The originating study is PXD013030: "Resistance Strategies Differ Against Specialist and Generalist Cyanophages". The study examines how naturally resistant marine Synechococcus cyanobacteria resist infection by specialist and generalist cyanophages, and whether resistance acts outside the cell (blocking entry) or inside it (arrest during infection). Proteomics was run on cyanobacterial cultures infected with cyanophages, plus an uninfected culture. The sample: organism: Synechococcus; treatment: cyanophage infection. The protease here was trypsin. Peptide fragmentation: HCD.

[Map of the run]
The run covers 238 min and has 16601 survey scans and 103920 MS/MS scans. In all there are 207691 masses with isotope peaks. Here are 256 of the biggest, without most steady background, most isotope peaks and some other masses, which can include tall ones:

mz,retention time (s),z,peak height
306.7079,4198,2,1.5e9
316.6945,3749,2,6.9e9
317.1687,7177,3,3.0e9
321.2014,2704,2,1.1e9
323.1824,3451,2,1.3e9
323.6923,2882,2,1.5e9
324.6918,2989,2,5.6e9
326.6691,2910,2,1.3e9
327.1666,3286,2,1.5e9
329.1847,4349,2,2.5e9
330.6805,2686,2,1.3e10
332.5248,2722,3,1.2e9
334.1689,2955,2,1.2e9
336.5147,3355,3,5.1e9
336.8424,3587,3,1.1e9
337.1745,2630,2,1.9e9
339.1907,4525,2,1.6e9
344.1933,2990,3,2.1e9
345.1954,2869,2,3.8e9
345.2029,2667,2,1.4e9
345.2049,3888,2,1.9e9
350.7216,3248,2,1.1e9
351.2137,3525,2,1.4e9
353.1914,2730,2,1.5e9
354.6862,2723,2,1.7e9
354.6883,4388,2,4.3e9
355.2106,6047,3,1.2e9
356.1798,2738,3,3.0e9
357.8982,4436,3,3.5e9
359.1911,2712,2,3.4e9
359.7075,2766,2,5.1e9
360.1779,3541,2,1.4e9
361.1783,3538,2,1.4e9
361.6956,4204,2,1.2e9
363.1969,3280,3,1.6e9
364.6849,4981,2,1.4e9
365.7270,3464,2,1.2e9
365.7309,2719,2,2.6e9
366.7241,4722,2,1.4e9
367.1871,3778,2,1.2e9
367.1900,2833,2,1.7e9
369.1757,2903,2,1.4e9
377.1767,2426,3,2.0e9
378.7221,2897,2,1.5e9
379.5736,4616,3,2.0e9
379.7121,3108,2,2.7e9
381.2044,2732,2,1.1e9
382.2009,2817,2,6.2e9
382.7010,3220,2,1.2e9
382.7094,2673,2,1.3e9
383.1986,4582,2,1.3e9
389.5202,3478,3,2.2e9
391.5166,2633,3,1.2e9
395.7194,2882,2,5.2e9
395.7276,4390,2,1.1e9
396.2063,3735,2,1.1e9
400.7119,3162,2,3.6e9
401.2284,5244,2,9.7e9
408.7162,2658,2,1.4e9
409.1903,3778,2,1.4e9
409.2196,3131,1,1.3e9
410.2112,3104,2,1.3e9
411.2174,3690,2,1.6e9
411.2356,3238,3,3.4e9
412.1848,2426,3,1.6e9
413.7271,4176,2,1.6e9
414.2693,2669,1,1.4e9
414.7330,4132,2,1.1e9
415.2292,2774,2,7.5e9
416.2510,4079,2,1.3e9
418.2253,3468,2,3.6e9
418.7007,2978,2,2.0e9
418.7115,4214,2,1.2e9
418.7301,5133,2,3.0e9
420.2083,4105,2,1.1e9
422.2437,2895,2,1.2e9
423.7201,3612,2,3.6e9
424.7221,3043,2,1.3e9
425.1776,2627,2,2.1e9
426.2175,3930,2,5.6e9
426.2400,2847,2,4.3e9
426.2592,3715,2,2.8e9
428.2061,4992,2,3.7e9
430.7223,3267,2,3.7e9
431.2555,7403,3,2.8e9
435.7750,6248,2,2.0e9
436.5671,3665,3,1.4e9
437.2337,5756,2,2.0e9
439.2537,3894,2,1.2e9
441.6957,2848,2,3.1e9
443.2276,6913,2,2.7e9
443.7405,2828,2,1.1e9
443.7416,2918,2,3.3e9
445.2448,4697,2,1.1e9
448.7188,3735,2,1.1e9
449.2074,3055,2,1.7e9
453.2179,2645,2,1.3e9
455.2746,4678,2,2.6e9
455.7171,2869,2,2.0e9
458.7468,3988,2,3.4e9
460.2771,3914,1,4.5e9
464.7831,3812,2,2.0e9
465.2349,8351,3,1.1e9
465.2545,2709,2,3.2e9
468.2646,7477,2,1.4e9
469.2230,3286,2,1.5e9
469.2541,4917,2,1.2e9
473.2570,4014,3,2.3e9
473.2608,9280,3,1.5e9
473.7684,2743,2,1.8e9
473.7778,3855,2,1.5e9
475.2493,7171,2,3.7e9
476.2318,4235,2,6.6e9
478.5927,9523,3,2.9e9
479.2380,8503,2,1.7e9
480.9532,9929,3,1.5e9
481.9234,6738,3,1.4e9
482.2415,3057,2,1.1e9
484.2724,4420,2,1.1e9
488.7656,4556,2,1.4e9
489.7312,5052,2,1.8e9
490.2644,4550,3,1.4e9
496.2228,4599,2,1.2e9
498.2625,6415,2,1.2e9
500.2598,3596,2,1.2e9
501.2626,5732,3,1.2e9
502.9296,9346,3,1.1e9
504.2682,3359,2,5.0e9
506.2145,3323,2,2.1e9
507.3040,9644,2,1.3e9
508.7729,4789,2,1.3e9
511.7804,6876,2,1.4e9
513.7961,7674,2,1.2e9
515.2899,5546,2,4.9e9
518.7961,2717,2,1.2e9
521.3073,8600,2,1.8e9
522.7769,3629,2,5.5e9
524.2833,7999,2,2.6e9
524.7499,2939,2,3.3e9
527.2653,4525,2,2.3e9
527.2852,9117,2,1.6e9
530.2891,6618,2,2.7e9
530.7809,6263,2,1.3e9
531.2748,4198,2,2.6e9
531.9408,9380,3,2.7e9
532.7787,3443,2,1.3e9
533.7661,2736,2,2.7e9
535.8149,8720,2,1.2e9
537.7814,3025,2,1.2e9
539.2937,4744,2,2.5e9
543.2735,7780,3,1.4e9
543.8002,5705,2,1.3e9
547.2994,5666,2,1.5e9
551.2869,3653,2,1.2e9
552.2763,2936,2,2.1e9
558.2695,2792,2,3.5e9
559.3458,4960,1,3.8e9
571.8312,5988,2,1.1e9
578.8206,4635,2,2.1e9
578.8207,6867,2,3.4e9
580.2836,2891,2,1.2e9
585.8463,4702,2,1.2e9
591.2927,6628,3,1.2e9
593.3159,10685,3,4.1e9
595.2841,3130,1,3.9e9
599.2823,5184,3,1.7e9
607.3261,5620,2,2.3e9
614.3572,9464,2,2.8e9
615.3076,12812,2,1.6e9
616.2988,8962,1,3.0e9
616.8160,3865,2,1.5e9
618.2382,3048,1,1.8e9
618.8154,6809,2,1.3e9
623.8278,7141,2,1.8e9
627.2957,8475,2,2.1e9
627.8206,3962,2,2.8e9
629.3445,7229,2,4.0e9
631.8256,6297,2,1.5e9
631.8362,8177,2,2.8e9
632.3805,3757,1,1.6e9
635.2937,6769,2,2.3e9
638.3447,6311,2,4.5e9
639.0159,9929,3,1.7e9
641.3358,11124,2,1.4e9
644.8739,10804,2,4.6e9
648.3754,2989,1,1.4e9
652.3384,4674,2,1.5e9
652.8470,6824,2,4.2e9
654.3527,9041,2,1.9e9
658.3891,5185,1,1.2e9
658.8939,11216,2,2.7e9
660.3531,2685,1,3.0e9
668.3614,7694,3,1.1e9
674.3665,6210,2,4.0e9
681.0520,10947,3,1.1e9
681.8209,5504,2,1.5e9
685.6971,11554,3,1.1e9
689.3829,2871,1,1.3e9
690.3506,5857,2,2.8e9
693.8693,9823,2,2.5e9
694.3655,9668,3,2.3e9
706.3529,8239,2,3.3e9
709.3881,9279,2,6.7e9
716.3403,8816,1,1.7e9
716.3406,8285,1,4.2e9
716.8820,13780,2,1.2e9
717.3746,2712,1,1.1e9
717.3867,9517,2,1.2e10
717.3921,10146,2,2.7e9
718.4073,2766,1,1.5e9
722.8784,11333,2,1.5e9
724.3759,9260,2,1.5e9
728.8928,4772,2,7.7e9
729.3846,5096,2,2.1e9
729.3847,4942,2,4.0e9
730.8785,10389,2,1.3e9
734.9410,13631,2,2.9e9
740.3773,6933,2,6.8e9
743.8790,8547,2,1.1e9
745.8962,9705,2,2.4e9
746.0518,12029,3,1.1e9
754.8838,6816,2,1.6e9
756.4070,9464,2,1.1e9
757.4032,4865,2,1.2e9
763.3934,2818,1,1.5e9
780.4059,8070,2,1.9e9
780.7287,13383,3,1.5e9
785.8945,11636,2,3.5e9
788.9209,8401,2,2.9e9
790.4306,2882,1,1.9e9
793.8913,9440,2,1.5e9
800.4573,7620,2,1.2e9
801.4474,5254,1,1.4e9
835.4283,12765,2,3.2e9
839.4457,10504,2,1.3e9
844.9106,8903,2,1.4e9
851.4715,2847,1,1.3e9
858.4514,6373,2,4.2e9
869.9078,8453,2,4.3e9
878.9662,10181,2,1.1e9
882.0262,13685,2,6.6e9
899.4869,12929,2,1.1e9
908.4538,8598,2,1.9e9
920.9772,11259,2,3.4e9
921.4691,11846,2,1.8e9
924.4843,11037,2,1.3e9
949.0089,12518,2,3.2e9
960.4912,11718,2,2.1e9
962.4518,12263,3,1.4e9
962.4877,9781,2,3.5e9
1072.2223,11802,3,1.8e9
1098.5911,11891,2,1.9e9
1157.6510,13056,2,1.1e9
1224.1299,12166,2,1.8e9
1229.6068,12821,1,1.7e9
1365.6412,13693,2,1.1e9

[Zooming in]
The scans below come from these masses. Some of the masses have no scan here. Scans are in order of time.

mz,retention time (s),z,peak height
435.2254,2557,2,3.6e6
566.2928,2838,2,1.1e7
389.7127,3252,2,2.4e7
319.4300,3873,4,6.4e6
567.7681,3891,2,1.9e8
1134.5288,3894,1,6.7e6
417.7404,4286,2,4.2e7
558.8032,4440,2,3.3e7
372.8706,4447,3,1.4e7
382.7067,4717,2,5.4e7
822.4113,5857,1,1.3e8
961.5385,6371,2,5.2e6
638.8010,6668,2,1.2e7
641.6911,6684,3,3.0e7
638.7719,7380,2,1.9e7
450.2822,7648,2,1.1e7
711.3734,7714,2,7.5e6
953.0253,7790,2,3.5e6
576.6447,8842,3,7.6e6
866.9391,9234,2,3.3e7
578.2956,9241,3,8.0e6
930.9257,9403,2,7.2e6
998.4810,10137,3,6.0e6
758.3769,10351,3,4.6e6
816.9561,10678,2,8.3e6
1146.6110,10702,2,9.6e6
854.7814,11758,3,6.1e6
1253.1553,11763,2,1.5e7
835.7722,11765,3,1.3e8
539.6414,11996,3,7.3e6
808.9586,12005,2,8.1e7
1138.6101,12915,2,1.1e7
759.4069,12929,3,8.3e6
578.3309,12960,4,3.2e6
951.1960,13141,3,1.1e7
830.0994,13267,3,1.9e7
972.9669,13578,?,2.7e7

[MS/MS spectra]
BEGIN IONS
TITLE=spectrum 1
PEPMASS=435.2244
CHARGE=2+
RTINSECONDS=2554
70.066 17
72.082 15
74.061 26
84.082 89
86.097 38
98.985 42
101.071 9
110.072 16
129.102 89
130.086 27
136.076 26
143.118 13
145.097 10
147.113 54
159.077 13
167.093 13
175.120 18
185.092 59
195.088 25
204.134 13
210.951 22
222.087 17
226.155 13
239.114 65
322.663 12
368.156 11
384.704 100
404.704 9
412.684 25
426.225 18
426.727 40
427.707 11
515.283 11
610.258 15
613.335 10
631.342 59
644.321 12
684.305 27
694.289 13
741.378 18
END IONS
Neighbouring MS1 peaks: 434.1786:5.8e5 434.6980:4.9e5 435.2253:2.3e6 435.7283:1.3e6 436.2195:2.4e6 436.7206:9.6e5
Assignment: THEQNLK
Estimated confidence: 90%
Fragment assignments: 74.06 (a1), 84.08 (immonium K-NH3), 86.10 (immonium L/I), 101.07 (immonium Q), 110.07 (immonium H), 129.10 (y1-H2O), 130.09 (y1-NH3), 147.11 (y1), 239.11 (b2), 368.16 (b3), 384.70 (y6²⁺), 426.23 (p-H2O²⁺), 610.26 (b5), 613.34 (y5-H2O), 631.34 (y5)

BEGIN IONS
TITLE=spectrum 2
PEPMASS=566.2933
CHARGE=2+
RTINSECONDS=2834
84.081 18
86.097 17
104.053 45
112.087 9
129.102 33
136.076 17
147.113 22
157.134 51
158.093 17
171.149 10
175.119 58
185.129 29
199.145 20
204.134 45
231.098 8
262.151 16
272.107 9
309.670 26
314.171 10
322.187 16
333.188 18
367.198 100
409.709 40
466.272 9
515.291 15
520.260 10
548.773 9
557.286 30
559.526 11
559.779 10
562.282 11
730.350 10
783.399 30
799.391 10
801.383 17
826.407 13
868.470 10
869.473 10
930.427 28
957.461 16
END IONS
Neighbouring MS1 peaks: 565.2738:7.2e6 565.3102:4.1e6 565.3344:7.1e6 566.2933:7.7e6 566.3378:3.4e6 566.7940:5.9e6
Assignment: AIEAERESAR
Estimated confidence: 99%
Fragment assignments: 86.10 (immonium L/I), 112.09 (immonium R-NH3), 157.13 (a2), 158.09 (y1-NH3), 175.12 (y1), 185.13 (b2), 309.67 (y5²⁺), 314.17 (b3), 333.19 (y3), 367.20 (b4-H2O), 409.71 (y7²⁺), 557.29 (p-H2O²⁺), 730.35 (y6-NH3), 799.39 (b7), 801.38 (y7-NH3), 930.43 (y8-NH3), 957.46 (b9)

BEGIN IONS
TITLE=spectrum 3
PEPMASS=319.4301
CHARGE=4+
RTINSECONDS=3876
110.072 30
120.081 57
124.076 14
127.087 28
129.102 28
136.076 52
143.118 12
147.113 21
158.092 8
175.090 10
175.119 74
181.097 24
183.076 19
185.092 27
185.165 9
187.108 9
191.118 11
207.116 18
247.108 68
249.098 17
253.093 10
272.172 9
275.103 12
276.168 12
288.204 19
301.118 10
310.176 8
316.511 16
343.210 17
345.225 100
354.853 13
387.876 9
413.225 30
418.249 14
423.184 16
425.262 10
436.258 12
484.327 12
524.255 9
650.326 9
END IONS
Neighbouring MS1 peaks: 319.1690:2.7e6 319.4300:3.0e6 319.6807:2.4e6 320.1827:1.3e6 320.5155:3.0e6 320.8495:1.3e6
Assignment: LVDHLNAVHTR
Estimated confidence: 99%
Fragment assignments: 110.07 (immonium H), 158.09 (y1-NH3), 175.12 (y1), 185.17 (a2), 207.12 (y3²⁺), 276.17 (y2), 310.18 (b3-H2O), 316.51 (y8³⁺), 354.85 (y9³⁺), 387.88 (y10³⁺), 413.23 (y3)

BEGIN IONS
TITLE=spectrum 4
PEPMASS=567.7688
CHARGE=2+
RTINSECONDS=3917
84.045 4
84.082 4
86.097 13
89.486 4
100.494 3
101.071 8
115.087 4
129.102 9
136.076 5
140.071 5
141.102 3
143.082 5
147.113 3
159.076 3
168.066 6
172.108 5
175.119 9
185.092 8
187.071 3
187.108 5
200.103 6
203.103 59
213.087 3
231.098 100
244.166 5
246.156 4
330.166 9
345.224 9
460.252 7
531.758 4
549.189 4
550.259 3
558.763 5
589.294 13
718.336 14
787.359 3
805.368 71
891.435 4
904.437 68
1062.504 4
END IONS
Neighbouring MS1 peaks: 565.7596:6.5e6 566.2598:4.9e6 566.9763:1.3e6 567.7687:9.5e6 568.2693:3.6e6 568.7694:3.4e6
Assignment: TEVSEEDVAR
Estimated confidence: 99%
Fragment assignments: 84.05 (immonium E-H2O), 175.12 (y1), 187.11 (int. VS), 203.10 (a2), 213.09 (b2-H2O), 231.10 (b2), 246.16 (y2), 330.17 (b3), 345.22 (y3), 460.25 (y4), 558.76 (p-H2O²⁺), 589.29 (y5), 718.34 (y6), 787.36 (y7-H2O), 805.37 (y7), 904.44 (y8)

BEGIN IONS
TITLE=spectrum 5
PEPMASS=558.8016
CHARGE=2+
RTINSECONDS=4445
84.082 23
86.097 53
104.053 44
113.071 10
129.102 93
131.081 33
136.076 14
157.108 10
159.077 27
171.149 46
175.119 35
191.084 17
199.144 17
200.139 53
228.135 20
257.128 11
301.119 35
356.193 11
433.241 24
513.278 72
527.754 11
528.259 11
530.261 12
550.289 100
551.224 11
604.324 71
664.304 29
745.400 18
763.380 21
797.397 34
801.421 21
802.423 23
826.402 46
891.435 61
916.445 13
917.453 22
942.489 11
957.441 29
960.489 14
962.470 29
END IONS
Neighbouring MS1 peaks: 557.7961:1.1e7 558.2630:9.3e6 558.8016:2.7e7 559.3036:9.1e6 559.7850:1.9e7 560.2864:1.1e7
Assignment: RLQDIGC(+57.02)VR
Estimated confidence: 90%
Fragment assignments: 86.10 (immonium L/I), 157.11 (y1-H2O), 175.12 (y1), 513.28 (b4), 550.29 (p-NH3²⁺), 604.32 (y5), 942.49 (b8), 960.49 (y8)

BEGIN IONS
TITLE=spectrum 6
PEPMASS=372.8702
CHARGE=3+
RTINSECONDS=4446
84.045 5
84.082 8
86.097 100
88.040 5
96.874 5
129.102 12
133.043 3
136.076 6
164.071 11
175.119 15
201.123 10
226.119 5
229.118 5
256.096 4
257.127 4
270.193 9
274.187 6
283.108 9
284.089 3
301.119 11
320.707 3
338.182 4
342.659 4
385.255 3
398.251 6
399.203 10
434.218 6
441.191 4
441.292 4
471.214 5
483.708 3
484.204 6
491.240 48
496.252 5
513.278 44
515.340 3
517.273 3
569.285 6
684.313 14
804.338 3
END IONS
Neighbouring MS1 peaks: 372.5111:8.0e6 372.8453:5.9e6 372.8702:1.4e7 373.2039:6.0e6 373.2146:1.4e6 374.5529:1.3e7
Assignment: RLQDIGC(+57.02)VR
Estimated confidence: 99%
Fragment assignments: 84.05 (immonium Q-NH3), 86.10 (immonium L/I), 88.04 (immonium D), 133.04 (immonium C(cam)), 175.12 (y1), 201.12 (int. DI-CO), 229.12 (int. DI), 270.19 (b2), 274.19 (y2), 398.25 (b3), 434.22 (y3), 491.24 (y4), 496.25 (b4-NH3), 513.28 (b4)

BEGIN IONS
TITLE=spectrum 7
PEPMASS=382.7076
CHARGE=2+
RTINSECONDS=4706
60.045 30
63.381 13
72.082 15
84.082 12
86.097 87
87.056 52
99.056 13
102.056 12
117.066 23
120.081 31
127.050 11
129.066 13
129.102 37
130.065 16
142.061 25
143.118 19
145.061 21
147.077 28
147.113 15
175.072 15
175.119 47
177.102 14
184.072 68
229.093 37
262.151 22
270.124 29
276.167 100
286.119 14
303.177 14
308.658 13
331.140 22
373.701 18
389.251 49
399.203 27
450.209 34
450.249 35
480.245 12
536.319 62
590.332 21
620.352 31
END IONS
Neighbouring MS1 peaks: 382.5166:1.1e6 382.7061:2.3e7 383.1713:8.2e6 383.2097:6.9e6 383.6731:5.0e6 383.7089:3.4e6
Assignment: unassigned

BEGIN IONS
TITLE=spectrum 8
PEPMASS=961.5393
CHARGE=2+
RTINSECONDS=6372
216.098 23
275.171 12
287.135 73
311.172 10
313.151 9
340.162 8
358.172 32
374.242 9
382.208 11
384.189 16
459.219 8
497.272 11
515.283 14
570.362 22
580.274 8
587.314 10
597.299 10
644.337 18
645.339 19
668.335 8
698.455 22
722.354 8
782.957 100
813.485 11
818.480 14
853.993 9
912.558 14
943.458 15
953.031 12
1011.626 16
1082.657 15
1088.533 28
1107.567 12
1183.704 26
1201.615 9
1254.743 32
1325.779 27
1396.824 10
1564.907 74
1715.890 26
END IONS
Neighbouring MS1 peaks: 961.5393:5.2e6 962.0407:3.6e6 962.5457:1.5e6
Assignment: TNAAPAAAATAVVDKPVVQK
Estimated confidence: 99%
Fragment assignments: 216.10 (b2), 275.17 (y2), 287.14 (b3), 311.17 (int. AAPA), 340.16 (b4-H2O), 358.17 (b4), 374.24 (y3), 382.21 (int. PAAAA), 570.36 (y5), 580.27 (b7-NH3), 597.30 (b7), 668.34 (b8), 698.46 (y6), 722.35 (b9-NH3), 782.96 (y16²⁺), 813.49 (y7), 818.48 (y17²⁺), 853.99 (y18²⁺), 912.56 (y8), 953.03 (p-NH3²⁺), 1011.63 (y9), 1082.66 (y10), 1183.70 (y11), 1254.74 (y12), 1325.78 (y13), 1396.82 (y14), 1564.91 (y16)

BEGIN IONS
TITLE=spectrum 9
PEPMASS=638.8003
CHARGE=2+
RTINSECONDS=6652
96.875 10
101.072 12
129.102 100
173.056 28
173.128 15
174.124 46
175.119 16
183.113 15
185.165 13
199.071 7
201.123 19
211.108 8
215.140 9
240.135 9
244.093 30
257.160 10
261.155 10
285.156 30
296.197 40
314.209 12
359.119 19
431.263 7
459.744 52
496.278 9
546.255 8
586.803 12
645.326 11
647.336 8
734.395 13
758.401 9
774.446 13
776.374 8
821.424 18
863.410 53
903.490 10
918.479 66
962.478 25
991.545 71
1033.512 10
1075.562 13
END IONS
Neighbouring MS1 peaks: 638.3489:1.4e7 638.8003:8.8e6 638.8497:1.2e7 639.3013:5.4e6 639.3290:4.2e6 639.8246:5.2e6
Assignment: DGADPSGNFQLR
Estimated confidence: 99%
Fragment assignments: 101.07 (immonium Q), 173.06 (b2), 175.12 (y1), 244.09 (b3), 359.12 (b4), 459.74 (y8²⁺), 734.40 (y6), 821.42 (y7), 918.48 (y8), 1033.51 (y9)

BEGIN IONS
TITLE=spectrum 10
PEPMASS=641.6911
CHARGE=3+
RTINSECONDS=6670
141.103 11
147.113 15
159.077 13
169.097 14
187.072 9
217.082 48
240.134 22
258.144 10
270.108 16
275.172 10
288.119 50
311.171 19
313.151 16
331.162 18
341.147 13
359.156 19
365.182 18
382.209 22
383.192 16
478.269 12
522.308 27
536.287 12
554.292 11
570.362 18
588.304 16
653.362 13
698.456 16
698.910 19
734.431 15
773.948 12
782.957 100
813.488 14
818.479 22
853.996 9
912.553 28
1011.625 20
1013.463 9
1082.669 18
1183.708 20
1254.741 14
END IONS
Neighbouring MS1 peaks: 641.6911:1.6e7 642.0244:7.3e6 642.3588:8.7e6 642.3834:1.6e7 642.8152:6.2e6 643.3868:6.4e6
Compared with scan 8, this peptide measures about 0.99 Da heavier. Recurring here: that scan's y7, y8, y9, y11, y12, y16²⁺, y17²⁺ and y18²⁺. Shifted by that mass: that scan's b2 to 217.08, b3 to 288.12, b4 to 359.16.
Assignment: TN(+0.98)AAPAAAATAVVDKPVVQK
Estimated confidence: 95%
Fragment assignments: 141.10 (int. AP-CO), 147.11 (y1), 159.08 (int. N(+0.98)A-CO), 169.10 (int. AP), 187.07 (int. N(+0.98)A), 217.08 (b2), 240.13 (int. AAP), 258.14 (y2-NH3), 270.11 (b3-H2O), 275.17 (y2), 288.12 (b3), 311.17 (int. AAPA), 331.16 (a4), 341.15 (b4-H2O), 359.16 (b4), 382.21 (int. PAAAA), 570.36 (y5), 698.46 (y6), 698.91 (y14²⁺), 734.43 (y15²⁺), 773.95 (y16-H2O²⁺), 782.96 (y16²⁺), 813.49 (y7), 818.48 (y17²⁺), 854.00 (y18²⁺), 912.55 (y8), 1011.63 (y9), 1183.71 (y11), 1254.74 (y12)

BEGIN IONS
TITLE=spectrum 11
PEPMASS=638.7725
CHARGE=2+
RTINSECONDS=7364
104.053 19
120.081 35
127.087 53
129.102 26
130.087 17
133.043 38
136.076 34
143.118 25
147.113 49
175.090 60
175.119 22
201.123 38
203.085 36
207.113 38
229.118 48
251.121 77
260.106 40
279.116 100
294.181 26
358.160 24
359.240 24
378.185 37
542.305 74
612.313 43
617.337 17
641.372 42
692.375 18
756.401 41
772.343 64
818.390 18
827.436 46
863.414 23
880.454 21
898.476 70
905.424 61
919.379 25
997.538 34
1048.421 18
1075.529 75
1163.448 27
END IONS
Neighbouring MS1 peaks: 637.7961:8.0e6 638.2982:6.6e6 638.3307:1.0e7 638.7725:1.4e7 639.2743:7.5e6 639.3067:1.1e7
Assignment: LDEM(+15.99)C(+57.02)GGGFFK
Estimated confidence: 99%
Fragment assignments: 104.05 (immonium M), 120.08 (immonium F), 129.10 (y1-H2O), 130.09 (y1-NH3), 133.04 (immonium C(cam)), 147.11 (y1), 201.12 (a2), 229.12 (b2), 294.18 (y2), 358.16 (b3), 612.31 (y6), 772.34 (y7), 919.38 (y8), 1048.42 (y9), 1163.45 (y10)
Likely interfering peptide: AMGLSDNDVLDK [z=2] - 203.09 (b2), 260.11 (b3), 818.39 (y7), 905.42 (y8), 1075.53 (y10)

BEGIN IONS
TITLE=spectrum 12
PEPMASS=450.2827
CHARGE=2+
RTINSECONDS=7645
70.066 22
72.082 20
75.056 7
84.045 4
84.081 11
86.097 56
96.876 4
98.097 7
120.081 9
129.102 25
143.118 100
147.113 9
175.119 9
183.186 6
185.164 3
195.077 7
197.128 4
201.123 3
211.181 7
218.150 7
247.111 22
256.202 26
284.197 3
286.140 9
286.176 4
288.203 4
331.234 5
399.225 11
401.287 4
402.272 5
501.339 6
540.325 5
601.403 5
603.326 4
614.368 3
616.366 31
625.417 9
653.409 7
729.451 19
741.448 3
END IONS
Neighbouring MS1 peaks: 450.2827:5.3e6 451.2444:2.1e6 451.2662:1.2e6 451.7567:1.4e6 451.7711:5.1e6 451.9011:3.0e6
Assignment: (+57.02)-ILDVALAK
Estimated confidence: 90%
Fragment assignments: 72.08 (immonium V), 84.08 (immonium K-NH3), 86.10 (immonium L/I), 129.10 (y1-H2O), 143.12 (a1), 147.11 (y1), 201.12 (y2-NH3), 218.15 (y2), 256.20 (a2), 284.20 (b2), 286.14 (int. DVA), 331.23 (y3), 399.23 (b3), 402.27 (y4), 501.34 (y5), 616.37 (y6), 729.45 (y7)

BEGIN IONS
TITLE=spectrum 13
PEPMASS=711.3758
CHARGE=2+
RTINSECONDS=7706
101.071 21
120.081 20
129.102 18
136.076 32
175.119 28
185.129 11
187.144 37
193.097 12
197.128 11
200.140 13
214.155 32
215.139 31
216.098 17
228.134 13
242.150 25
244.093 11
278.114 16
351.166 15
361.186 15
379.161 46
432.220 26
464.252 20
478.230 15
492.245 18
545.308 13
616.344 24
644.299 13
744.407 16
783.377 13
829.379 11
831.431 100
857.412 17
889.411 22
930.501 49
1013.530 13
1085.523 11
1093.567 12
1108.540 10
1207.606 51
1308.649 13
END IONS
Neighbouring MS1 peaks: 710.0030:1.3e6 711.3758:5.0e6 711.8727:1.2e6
Assignment: ITGGYVSQALAGER
Estimated confidence: 99%
Fragment assignments: 101.07 (immonium Q), 136.08 (immonium Y), 175.12 (y1), 185.13 (int. AL), 187.14 (a2), 197.13 (b2-H2O), 215.14 (b2), 216.10 (int. SQ), 242.15 (int. LAG), 278.11 (int. GGY), 361.19 (y3), 379.16 (int. TGGY), 432.22 (y4), 464.25 (a5), 478.23 (int. YVSQ), 492.25 (b5), 545.31 (y5), 616.34 (y6), 744.41 (y7), 831.43 (y8), 930.50 (y9), 1093.57 (y10), 1207.61 (y12), 1308.65 (y13)

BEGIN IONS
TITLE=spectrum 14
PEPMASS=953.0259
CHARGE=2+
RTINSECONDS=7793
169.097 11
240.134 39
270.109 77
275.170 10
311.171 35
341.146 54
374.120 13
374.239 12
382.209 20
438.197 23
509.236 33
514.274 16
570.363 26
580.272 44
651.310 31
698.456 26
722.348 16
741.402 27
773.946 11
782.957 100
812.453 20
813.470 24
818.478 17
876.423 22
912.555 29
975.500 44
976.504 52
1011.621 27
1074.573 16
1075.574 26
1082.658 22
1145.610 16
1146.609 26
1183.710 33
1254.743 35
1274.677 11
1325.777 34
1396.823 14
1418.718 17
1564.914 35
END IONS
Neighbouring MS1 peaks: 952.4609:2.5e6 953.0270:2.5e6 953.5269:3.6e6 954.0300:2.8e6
Against scan 8, the neutral mass is about 17.03 Da lighter. The peaks in common include that scan's y10, y11, y12, y13, y14, y16, y16²⁺ and y17²⁺. Shifted by that mass: that scan's b3 to 270.11, b4 to 341.15, b7 to 580.27, b8 to 651.31.
Assignment: TN(-17.03)AAPAAAATAVVDKPVVQK
Estimated confidence: 70%
Fragment assignments: 169.10 (int. AP), 240.13 (int. AAP), 270.11 (b3), 275.17 (y2), 311.17 (int. AAPA), 341.15 (b4), 374.24 (y3), 382.21 (int. PAAAA), 438.20 (b5), 509.24 (b6), 570.36 (y5), 580.27 (b7), 651.31 (b8), 698.46 (y6), 722.35 (b9), 773.95 (y16-H2O²⁺), 782.96 (y16²⁺), 818.48 (y17²⁺), 876.42 (b11-H2O), 912.56 (y8), 1011.62 (y9), 1082.66 (y10), 1183.71 (y11), 1254.74 (y12), 1325.78 (y13), 1396.82 (y14), 1564.91 (y16)

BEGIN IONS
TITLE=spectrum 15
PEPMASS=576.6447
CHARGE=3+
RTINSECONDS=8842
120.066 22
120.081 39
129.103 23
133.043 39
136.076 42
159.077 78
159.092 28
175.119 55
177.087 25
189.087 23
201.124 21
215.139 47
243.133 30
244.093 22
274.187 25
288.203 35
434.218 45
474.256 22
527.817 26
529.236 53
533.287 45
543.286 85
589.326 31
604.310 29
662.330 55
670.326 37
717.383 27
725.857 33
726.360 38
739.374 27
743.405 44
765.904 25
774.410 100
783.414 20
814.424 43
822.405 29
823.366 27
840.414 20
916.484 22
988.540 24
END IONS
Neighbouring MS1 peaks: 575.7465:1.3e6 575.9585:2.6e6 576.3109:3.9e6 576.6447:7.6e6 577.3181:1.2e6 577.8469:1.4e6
Assignment: RAGDEPITLGSINDLR picked at isotope +1
Estimated confidence: 90%
Fragment assignments: 175.12 (y1), 244.09 (int. AGD), 288.20 (y2), 529.24 (b5), 717.38 (y6), 739.37 (b7), 774.41 (y7), 822.41 (b8-H2O), 840.41 (b8), 988.54 (y9)

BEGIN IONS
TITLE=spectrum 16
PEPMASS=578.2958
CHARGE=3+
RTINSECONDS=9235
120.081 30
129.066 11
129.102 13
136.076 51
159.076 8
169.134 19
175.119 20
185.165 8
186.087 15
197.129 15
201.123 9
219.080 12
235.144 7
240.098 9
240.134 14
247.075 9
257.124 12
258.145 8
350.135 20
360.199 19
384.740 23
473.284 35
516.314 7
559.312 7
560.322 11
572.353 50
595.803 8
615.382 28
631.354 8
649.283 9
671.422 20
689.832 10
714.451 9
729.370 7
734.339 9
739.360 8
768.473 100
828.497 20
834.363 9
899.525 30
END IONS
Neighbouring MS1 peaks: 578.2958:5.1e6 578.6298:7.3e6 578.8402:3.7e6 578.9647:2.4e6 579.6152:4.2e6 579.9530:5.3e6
Assignment: ADYVEAGQMPVVLANR
Estimated confidence: 99%
Fragment assignments: 129.07 (int. AG), 136.08 (immonium Y), 159.08 (a2), 169.13 (int. PV-CO), 175.12 (y1), 186.09 (int. GQ), 197.13 (int. PV), 257.12 (int. AGQ), 350.14 (b3), 360.20 (y3), 384.74 (y7²⁺), 473.28 (y4), 572.35 (y5), 649.28 (b6), 671.42 (y6), 768.47 (y7), 834.36 (b8)

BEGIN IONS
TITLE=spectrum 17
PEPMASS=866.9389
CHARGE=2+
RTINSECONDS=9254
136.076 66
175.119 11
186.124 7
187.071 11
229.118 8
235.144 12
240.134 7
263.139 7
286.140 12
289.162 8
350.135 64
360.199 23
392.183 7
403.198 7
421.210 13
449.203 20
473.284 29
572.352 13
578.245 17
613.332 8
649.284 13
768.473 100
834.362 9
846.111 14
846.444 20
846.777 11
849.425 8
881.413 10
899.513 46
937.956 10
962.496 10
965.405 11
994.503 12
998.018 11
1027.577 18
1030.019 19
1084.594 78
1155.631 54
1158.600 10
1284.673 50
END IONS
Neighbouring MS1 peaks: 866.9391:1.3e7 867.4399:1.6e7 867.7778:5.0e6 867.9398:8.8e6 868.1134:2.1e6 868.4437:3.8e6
The same neutral mass as scan 16, at another charge and at about the same time. Recurring here: scan 16's b3, b6, b8, y1, y3, y4, y5 and y7.
Assignment: ADYVEAGQMPVVLANR
Estimated confidence: 99%
Fragment assignments: 136.08 (immonium Y), 175.12 (y1), 187.07 (b2), 229.12 (int. VE), 235.14 (int. YV-CO), 263.14 (int. YV), 289.16 (y2), 350.14 (b3), 360.20 (y3), 392.18 (int. YVE), 421.21 (a4), 449.20 (b4), 473.28 (y4), 572.35 (y5), 578.25 (b5), 649.28 (b6), 768.47 (y7), 834.36 (b8), 899.51 (y8), 965.41 (b9), 1027.58 (y9), 1084.59 (y10), 1155.63 (y11), 1284.67 (y12)

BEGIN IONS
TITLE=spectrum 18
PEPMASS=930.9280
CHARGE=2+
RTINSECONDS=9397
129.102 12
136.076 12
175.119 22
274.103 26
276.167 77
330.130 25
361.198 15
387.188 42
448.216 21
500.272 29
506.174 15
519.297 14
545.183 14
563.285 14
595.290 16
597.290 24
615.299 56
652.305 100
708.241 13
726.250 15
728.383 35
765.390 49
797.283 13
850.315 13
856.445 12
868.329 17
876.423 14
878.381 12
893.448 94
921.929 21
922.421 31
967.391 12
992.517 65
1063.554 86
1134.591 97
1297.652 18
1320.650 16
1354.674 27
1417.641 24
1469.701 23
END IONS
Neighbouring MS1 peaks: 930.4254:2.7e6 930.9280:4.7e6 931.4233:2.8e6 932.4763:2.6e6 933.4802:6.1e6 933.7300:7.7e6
Assignment: not identified
Seems to contain ions of: SSDTDGYAAVQIGFGDTR [z=2] - 175.12 (y1), 276.17 (y2), 448.22 (y4), 506.17 (b5), 652.31 (y6), 765.39 (y7), 868.33 (b9), 893.45 (y8), 992.52 (y9), 1063.55 (y10), 1134.59 (y11), 1297.65 (y12), 1354.67 (y13), 1469.70 (y14)

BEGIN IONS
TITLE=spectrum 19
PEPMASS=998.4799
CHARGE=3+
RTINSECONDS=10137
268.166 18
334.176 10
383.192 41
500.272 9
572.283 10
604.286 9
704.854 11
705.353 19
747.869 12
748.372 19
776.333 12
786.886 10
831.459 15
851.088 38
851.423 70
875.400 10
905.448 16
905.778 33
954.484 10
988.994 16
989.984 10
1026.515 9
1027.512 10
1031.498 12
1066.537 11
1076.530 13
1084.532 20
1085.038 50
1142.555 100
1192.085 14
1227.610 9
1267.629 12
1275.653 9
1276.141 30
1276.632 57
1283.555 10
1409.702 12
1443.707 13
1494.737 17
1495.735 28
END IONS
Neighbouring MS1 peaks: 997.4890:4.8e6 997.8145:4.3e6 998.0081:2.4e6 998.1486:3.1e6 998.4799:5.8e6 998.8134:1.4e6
Assignment: none found

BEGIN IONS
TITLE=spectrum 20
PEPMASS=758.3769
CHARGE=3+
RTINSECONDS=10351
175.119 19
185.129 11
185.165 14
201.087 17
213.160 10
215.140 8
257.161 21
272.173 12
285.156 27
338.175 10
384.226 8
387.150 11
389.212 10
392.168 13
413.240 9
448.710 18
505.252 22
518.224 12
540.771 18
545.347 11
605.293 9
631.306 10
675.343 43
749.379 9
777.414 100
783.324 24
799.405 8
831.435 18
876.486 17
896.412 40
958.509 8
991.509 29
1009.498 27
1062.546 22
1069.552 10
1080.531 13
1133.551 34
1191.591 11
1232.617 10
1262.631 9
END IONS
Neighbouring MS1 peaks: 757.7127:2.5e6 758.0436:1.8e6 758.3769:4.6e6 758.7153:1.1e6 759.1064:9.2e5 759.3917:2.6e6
Assignment: MPGHM(+15.99)NVLLAEADVPYEQLK picked at isotope +2
Estimated confidence: 40%
Also possible: M(+15.99)PGHMNVLLAEADVPYEQLK picked at isotope +2, 25%; MP(+15.99)GHMNVLLAEADVPYEQLK picked at isotope +2, 20%
The peaks do not settle the modification site.
Fragment assignments, taking the likeliest candidate: 185.13 (int. LA), 185.17 (int. VL-CO), 201.09 (int. AE), 213.16 (int. VL), 387.15 (int. AEAD), 389.21 (y6²⁺), 392.17 (b7²⁺), 448.71 (b8²⁺), 505.25 (b9²⁺), 518.22 (int. PYEQ), 540.77 (b10²⁺), 605.29 (b11²⁺), 631.31 (int. PYEQL), 777.41 (y6), 783.32 (b7), 876.49 (y7), 896.41 (b8), 991.51 (y8), 1009.50 (b9), 1062.55 (y9), 1080.53 (b10), 1191.59 (y10), 1262.63 (y11)

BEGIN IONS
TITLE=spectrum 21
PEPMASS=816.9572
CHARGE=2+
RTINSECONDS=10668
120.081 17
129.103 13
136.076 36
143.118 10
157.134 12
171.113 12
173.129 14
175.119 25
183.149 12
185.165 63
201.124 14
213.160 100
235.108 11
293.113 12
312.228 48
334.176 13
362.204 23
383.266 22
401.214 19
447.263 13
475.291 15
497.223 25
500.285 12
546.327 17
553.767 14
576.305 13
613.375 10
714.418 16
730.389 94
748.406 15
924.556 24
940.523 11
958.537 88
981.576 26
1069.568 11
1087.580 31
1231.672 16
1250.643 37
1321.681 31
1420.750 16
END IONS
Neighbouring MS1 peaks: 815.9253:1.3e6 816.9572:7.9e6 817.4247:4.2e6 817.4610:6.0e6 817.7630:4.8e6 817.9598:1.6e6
Assignment: LVVAYEPIW(+15.99)AIGTGK
Estimated confidence: 75%
Fragment assignments: 129.10 (y1-H2O), 136.08 (immonium Y), 143.12 (int. VA-CO), 171.11 (int. VA), 185.17 (a2), 213.16 (b2), 235.11 (int. AY), 293.11 (int. YE), 312.23 (b3), 334.18 (int. VAY), 362.20 (y4), 383.27 (b4), 475.29 (y5), 500.29 (int. IW(+15.99)AI), 546.33 (b5), 730.39 (y7-H2O), 748.41 (y7), 940.52 (y9-H2O), 958.54 (y9), 1069.57 (b9-H2O), 1087.58 (b9), 1250.64 (y11), 1321.68 (y12), 1420.75 (y13)

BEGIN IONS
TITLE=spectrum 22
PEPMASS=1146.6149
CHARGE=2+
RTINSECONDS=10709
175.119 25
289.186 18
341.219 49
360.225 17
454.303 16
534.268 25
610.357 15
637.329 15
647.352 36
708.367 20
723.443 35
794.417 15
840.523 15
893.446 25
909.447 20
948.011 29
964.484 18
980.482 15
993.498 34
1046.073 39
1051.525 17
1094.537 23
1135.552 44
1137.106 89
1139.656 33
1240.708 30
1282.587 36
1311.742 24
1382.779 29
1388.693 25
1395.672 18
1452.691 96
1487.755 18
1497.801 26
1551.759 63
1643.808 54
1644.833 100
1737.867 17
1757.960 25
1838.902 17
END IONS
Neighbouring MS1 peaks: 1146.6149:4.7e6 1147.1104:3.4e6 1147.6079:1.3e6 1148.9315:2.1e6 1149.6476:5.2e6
Assignment: IINITSVVGLM(+15.99)GNAGQANYAAAK
Estimated confidence: 90%
Fragment assignments: 289.19 (y3), 341.22 (b3), 360.23 (y4), 454.30 (b4), 637.33 (y6), 708.37 (y7), 723.44 (b7-H2O), 840.52 (b8), 893.45 (y9), 964.48 (y10), 1135.55 (y12), 1139.66 (b11-H2O), 1282.59 (y13), 1388.69 (y15-CH4SO), 1395.67 (y14), 1452.69 (y15), 1487.76 (y16-CH4SO), 1551.76 (y16), 1737.87 (y18), 1838.90 (y19)

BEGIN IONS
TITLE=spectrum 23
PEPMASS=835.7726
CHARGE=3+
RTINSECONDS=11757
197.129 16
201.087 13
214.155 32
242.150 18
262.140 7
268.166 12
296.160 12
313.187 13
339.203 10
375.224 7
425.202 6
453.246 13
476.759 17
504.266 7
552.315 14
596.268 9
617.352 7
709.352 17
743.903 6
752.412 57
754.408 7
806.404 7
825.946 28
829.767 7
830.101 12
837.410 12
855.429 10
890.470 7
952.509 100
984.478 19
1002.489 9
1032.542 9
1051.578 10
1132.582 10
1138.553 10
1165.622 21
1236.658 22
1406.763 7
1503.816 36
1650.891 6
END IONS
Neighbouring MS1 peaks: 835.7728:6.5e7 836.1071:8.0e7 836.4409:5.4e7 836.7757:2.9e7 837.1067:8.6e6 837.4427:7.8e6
Assignment: QLAEGNLEFPGLANVPTHLELDK
Estimated confidence: 99%
Fragment assignments: 197.13 (int. VP), 201.09 (int. AE), 214.16 (a2), 242.15 (b2), 262.14 (y2), 268.17 (int. PGL), 296.16 (b3-NH3), 313.19 (b3), 339.20 (int. PGLA), 375.22 (y3), 425.20 (b4-NH3), 453.25 (int. PGLAN), 476.76 (y8²⁺), 504.27 (y4), 552.32 (int. PGLANV), 596.27 (b6-NH3), 617.35 (y5), 709.35 (b7-NH3), 743.90 (y14-NH3²⁺), 752.41 (y14²⁺), 754.41 (y6), 825.95 (y15²⁺), 829.77 (p-H2O³⁺), 830.10 (p-NH3³⁺), 837.41 (b8-H2O), 890.47 (y16²⁺), 952.51 (y8), 984.48 (b9-H2O), 1002.49 (b9), 1032.54 (y19²⁺), 1051.58 (y9), 1132.58 (y21²⁺), 1138.55 (b11-H2O), 1165.62 (y10), 1236.66 (y11), 1406.76 (y13), 1503.82 (y14), 1650.89 (y15)

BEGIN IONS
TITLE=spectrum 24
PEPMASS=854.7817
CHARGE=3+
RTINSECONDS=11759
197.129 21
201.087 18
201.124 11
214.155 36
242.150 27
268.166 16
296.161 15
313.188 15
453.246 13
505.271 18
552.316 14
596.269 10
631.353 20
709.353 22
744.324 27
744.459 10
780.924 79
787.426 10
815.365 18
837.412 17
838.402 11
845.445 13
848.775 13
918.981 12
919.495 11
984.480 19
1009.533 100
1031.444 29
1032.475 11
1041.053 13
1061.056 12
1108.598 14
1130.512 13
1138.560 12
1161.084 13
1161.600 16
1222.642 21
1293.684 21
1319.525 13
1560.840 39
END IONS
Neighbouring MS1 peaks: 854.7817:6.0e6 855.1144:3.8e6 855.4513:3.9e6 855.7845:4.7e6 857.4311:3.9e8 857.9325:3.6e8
Assignment: QLAEGNLEFPGLANVPTH(+57.02)LELDK
Estimated confidence: 25%
Also possible: QLAEGNLEFPGLANVPTHLE(+57.02)LDK, 5%; QLAEGNLEFPGLANVPTHLELD(+57.02)K, 5%
The peaks do not settle the modification site.
Fragment assignments, taking the likeliest candidate: 197.13 (int. VP), 201.09 (int. AE), 214.16 (a2), 242.15 (b2), 268.17 (int. PGL), 296.16 (b3-NH3), 313.19 (b3), 453.25 (int. PGLAN), 505.27 (y8²⁺), 552.32 (int. PGLANV), 596.27 (b6-NH3), 709.35 (b7-NH3), 780.92 (y14²⁺), 837.41 (b8-H2O), 838.40 (b8-NH3), 845.45 (y15-H2O²⁺), 848.78 (p-H2O³⁺), 918.98 (y16²⁺), 984.48 (b9-H2O), 1009.53 (y8), 1061.06 (y19²⁺), 1108.60 (y9), 1138.56 (b11-H2O), 1161.08 (y21²⁺), 1222.64 (y10), 1293.68 (y11), 1560.84 (y14)

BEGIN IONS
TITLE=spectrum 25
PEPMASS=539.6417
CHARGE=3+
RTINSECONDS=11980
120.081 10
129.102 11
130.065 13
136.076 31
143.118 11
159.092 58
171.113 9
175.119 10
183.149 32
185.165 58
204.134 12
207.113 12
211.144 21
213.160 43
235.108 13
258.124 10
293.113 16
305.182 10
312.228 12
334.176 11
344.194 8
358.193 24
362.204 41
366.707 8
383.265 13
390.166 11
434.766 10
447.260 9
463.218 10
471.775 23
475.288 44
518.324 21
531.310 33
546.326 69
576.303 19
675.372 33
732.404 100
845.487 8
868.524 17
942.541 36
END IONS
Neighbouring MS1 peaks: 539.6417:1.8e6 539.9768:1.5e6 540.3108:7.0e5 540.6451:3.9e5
Assignment: LVVAYEPIWAIGTGK
Estimated confidence: 99%
Fragment assignments: 129.10 (y1-H2O), 136.08 (immonium Y), 143.12 (int. VA-CO), 159.09 (immonium W), 171.11 (int. VA), 183.15 (int. PI-CO), 185.17 (a2), 204.13 (y2), 207.11 (int. AY-CO), 211.14 (int. PI), 213.16 (b2), 235.11 (int. AY), 258.12 (int. WA), 293.11 (int. YE), 305.18 (y3), 312.23 (b3), 334.18 (int. VAY), 344.19 (y4-H2O), 358.19 (y7-NH3²⁺), 362.20 (y4), 366.71 (y7²⁺), 383.27 (b4), 390.17 (int. YEP), 463.22 (int. VAYE), 471.78 (y9²⁺), 475.29 (y5), 546.33 (b5), 675.37 (b6), 732.40 (y7), 845.49 (y8), 942.54 (y9)

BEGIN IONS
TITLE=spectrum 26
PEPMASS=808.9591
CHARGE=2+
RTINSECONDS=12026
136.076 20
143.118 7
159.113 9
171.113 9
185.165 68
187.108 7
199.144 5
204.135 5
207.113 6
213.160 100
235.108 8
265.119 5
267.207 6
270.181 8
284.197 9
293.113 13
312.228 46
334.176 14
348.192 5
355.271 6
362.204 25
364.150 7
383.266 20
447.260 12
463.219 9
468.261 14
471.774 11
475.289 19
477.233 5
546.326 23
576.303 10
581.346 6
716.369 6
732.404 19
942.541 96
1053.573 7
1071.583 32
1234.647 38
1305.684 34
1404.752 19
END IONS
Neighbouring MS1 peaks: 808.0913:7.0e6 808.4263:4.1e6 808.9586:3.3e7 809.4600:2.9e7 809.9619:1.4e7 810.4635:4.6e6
The same neutral mass as scan 25, in a different charge state. The peaks in common include that scan's b4, b5, y2, y4, y5, y7, y9 and y9²⁺.
Assignment: LVVAYEPIWAIGTGK
Estimated confidence: 99%
Fragment assignments: 136.08 (immonium Y), 143.12 (int. VA-CO), 171.11 (int. VA), 185.17 (a2), 187.11 (y2-NH3), 199.14 (int. VV), 204.14 (y2), 207.11 (int. AY-CO), 213.16 (b2), 235.11 (int. AY), 265.12 (int. YE-CO), 270.18 (int. VVA), 293.11 (int. YE), 312.23 (b3), 334.18 (int. VAY), 355.27 (a4), 362.20 (y4), 364.15 (int. AYE), 383.27 (b4), 463.22 (int. VAYE), 468.26 (int. PIWA), 471.77 (y9²⁺), 475.29 (y5), 546.33 (b5), 581.35 (int. PIWAI), 732.40 (y7), 942.54 (y9), 1053.57 (b9-H2O), 1071.58 (b9), 1234.65 (y11), 1305.68 (y12), 1404.75 (y13)

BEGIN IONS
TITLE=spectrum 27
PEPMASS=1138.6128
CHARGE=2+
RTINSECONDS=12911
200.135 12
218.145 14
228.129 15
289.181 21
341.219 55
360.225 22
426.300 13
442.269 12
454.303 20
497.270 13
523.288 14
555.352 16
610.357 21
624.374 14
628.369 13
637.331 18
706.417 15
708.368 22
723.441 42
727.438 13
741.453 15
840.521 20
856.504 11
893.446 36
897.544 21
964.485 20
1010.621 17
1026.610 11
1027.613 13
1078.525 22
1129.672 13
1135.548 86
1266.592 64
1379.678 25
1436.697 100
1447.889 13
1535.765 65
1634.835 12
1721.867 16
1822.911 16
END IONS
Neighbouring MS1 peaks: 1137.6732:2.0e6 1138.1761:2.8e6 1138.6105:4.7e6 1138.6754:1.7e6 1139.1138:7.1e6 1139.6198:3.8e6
Against scan 22, the neutral mass is about 16.00 Da lighter. The peaks in common include that scan's b4, b8, y4, y6, y7, y9, y10 and y12. Shifted by that mass: scan 22's y13 to 1266.59, y14 to 1379.68, y15 to 1436.70, y16 to 1535.77, y18 to 1721.87.
Assignment: IINITSVVGLMGNAGQANYAAAK
Estimated confidence: 99%
Fragment assignments: 341.22 (b3), 360.23 (y4), 442.27 (int. INIT), 454.30 (b4), 523.29 (y5), 555.35 (b5), 624.37 (b6-H2O), 637.33 (y6), 708.37 (y7), 723.44 (b7-H2O), 741.45 (b7), 840.52 (b8), 893.45 (y9), 897.54 (b9), 964.49 (y10), 1010.62 (b10), 1078.53 (y11), 1135.55 (y12), 1266.59 (y13), 1379.68 (y14), 1436.70 (y15), 1535.77 (y16), 1634.84 (y17), 1721.87 (y18), 1822.91 (y19)

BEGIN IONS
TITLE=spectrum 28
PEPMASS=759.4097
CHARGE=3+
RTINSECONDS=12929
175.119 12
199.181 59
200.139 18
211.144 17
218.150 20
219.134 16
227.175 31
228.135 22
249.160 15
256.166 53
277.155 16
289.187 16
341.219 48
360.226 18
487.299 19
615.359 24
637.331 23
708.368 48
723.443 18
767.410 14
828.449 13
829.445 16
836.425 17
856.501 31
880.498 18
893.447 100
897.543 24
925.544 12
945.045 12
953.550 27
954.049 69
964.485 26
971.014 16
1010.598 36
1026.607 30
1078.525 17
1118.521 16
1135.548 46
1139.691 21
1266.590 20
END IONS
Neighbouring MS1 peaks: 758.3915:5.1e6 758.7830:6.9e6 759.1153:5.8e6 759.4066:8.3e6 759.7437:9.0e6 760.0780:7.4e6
The same neutral mass as scan 27, in a different charge state and at about the same time. Shared peaks include that scan's y4, y6, y7, y9, y10, y11, y12 and y13.
Assignment: IINITSVVGLMGNAGQANYAAAK
Estimated confidence: 99%
Fragment assignments: 199.18 (a2), 200.14 (y2-H2O), 218.15 (y2), 227.18 (b2), 228.14 (int. IN), 256.17 (int. VVG), 289.19 (y3), 341.22 (b3), 360.23 (y4), 637.33 (y6), 708.37 (y7), 723.44 (b7-H2O), 836.43 (y8), 893.45 (y9), 897.54 (b9), 964.49 (y10), 1078.53 (y11), 1118.52 (y12-NH3), 1135.55 (y12), 1266.59 (y13)

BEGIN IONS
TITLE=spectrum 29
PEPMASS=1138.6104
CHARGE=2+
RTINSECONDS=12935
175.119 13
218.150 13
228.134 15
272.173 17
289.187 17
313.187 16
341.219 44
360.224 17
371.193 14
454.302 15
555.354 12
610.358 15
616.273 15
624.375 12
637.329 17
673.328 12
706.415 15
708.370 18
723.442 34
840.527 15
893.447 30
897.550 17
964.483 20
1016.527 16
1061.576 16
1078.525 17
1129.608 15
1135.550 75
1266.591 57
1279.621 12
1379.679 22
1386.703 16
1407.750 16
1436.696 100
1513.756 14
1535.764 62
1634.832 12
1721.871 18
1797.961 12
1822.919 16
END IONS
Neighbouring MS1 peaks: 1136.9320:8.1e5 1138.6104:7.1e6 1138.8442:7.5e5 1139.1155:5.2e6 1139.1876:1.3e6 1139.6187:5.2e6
Same neutral mass as scan 28, in a different charge state and at about the same time. The peaks in common include scan 28's y4, y6, y7, y9, y10, y11, y12 and y13.
Assignment: IINITSVVGLMGNAGQANYAAAK
Estimated confidence: 99%
Fragment assignments: 218.15 (y2), 228.13 (int. IN), 289.19 (y3), 341.22 (b3), 360.22 (y4), 454.30 (b4), 555.35 (b5), 624.38 (b6-H2O), 637.33 (y6), 708.37 (y7), 723.44 (b7-H2O), 840.53 (b8), 893.45 (y9), 897.55 (b9), 964.48 (y10), 1016.53 (y21-H2O²⁺), 1078.53 (y11), 1129.61 (p-H2O²⁺), 1135.55 (y12), 1266.59 (y13), 1379.68 (y14), 1436.70 (y15), 1535.76 (y16), 1634.83 (y17), 1721.87 (y18), 1822.92 (y19)

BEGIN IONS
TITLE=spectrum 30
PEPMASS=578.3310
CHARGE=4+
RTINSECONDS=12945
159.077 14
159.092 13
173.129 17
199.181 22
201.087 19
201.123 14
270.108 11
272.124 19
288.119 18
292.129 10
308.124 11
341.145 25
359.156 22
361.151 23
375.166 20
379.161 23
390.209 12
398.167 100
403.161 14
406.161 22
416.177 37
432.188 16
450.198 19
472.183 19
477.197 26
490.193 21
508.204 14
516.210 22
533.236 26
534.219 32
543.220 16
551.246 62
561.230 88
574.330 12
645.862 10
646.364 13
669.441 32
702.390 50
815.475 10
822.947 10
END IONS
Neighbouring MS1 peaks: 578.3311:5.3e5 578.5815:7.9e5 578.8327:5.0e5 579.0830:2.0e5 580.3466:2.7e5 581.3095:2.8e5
Assignment: LLDPDELHPLAQWLGPVLKR
Estimated confidence: 40%
Fragment assignments: 159.09 (immonium W), 199.18 (a2), 669.44 (y6)

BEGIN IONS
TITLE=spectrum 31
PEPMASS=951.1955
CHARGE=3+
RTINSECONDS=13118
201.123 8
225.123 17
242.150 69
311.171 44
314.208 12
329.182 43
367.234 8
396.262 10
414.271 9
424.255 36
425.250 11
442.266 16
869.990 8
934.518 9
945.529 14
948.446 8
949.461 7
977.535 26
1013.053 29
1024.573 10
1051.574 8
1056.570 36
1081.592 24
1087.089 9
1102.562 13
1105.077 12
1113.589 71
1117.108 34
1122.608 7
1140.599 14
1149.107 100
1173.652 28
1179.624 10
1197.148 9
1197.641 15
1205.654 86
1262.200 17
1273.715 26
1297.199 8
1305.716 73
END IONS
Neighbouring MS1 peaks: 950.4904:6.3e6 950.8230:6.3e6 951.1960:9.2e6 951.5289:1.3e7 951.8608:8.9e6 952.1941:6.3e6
Assignment: LQSILANSASQYVFQLSTRPM(+15.99)LLVR
Estimated confidence: 90%
Fragment assignments: 201.12 (int. SI), 225.12 (b2-NH3), 242.15 (b2), 311.17 (b3-H2O), 314.21 (int. SIL), 329.18 (b3), 414.27 (a4), 424.26 (b4-H2O), 442.27 (b4), 869.99 (y14²⁺), 977.54 (y16²⁺), 1013.05 (y17²⁺), 1024.57 (y18-CH4SO²⁺), 1056.57 (y18²⁺), 1105.08 (y19-NH3²⁺), 1113.59 (b11), 1117.11 (y20-CH4SO²⁺), 1140.60 (y20-NH3²⁺), 1149.11 (y20²⁺), 1173.65 (y21-CH4SO²⁺), 1197.15 (y21-NH3²⁺), 1197.64 (y21-NH3²⁺+i), 1205.65 (y21²⁺), 1262.20 (y22²⁺), 1273.72 (y23-CH4SO²⁺), 1297.20 (y23-NH3²⁺), 1305.72 (y23²⁺)

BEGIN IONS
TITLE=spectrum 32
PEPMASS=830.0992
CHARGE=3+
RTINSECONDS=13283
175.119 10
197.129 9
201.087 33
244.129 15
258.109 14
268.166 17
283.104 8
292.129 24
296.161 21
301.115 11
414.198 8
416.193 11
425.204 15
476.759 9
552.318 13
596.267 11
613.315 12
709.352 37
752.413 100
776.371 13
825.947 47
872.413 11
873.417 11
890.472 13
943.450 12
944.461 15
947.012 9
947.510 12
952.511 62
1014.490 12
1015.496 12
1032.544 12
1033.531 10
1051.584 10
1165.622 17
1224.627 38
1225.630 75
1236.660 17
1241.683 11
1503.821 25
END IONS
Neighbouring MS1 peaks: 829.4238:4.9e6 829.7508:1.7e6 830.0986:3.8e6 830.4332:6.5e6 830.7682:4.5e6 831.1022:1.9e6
Against scan 23, the neutral mass is about 17.02 Da lighter. Shared peaks include scan 23's y9, y10, y11, y14, y14²⁺, y15²⁺, y16²⁺ and y19²⁺. Shifted by that mass: that scan's b3 to 296.16.
Assignment: (-17.03)-QLAEGNLEFPGLANVPTHLELDK
Estimated confidence: 90%
Fragment assignments: 197.13 (a2), 201.09 (int. AE), 244.13 (y2-H2O), 258.11 (int. AEG), 268.17 (a3), 283.10 (int. EGN-H2O), 296.16 (b3), 301.12 (int. EGN), 414.20 (int. EGNL), 425.20 (b4), 476.76 (y8²⁺), 552.32 (int. PGLANV), 596.27 (b6), 709.35 (b7), 752.41 (y14²⁺), 825.95 (y15²⁺), 890.47 (y16²⁺), 947.01 (y17²⁺), 947.51 (y17²⁺+i), 952.51 (y8), 1032.54 (y19²⁺), 1051.58 (y9), 1165.62 (y10), 1236.66 (y11), 1503.82 (y14)

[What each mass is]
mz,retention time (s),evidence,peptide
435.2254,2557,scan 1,THEQNLK
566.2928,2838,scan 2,AIEAERESAR
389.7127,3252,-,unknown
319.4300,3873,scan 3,LVDHLNAVHTR
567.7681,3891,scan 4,TEVSEEDVAR
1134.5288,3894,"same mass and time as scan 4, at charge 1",TEVSEEDVAR
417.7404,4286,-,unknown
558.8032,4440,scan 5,RLQDIGC(+57.02)VR
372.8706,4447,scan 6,RLQDIGC(+57.02)VR
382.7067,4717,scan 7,unknown
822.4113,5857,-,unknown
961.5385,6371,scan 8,TNAAPAAAATAVVDKPVVQK
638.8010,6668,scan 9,DGADPSGNFQLR
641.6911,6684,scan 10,TN(+0.98)AAPAAAATAVVDKPVVQK
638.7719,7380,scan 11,LDEM(+15.99)C(+57.02)GGGFFK
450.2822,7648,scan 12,(+57.02)-ILDVALAK
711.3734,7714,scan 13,ITGGYVSQALAGER
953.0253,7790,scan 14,TN(-17.03)AAPAAAATAVVDKPVVQK (uncertain)
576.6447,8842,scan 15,RAGDEPITLGSINDLR picked at isotope +1
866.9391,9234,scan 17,ADYVEAGQMPVVLANR
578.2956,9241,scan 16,ADYVEAGQMPVVLANR
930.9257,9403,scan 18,unknown
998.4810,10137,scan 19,unknown
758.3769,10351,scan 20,MPGHM(+15.99)NVLLAEADVPYEQLK picked at isotope +2 (site uncertain)
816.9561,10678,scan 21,LVVAYEPIW(+15.99)AIGTGK (uncertain)
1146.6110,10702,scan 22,IINITSVVGLM(+15.99)GNAGQANYAAAK
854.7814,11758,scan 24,QLAEGNLEFPGLANVPTH(+57.02)LELDK (only a guess)
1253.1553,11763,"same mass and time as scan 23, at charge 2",QLAEGNLEFPGLANVPTHLELDK
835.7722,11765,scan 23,QLAEGNLEFPGLANVPTHLELDK
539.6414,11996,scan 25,LVVAYEPIWAIGTGK
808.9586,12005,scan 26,LVVAYEPIWAIGTGK
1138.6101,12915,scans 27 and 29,IINITSVVGLMGNAGQANYAAAK
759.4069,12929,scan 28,IINITSVVGLMGNAGQANYAAAK
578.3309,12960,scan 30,LLDPDELHPLAQWLGPVLKR (only a guess)
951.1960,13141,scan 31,LQSILANSASQYVFQLSTRPM(+15.99)LLVR
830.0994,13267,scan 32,(-17.03)-QLAEGNLEFPGLANVPTHLELDK
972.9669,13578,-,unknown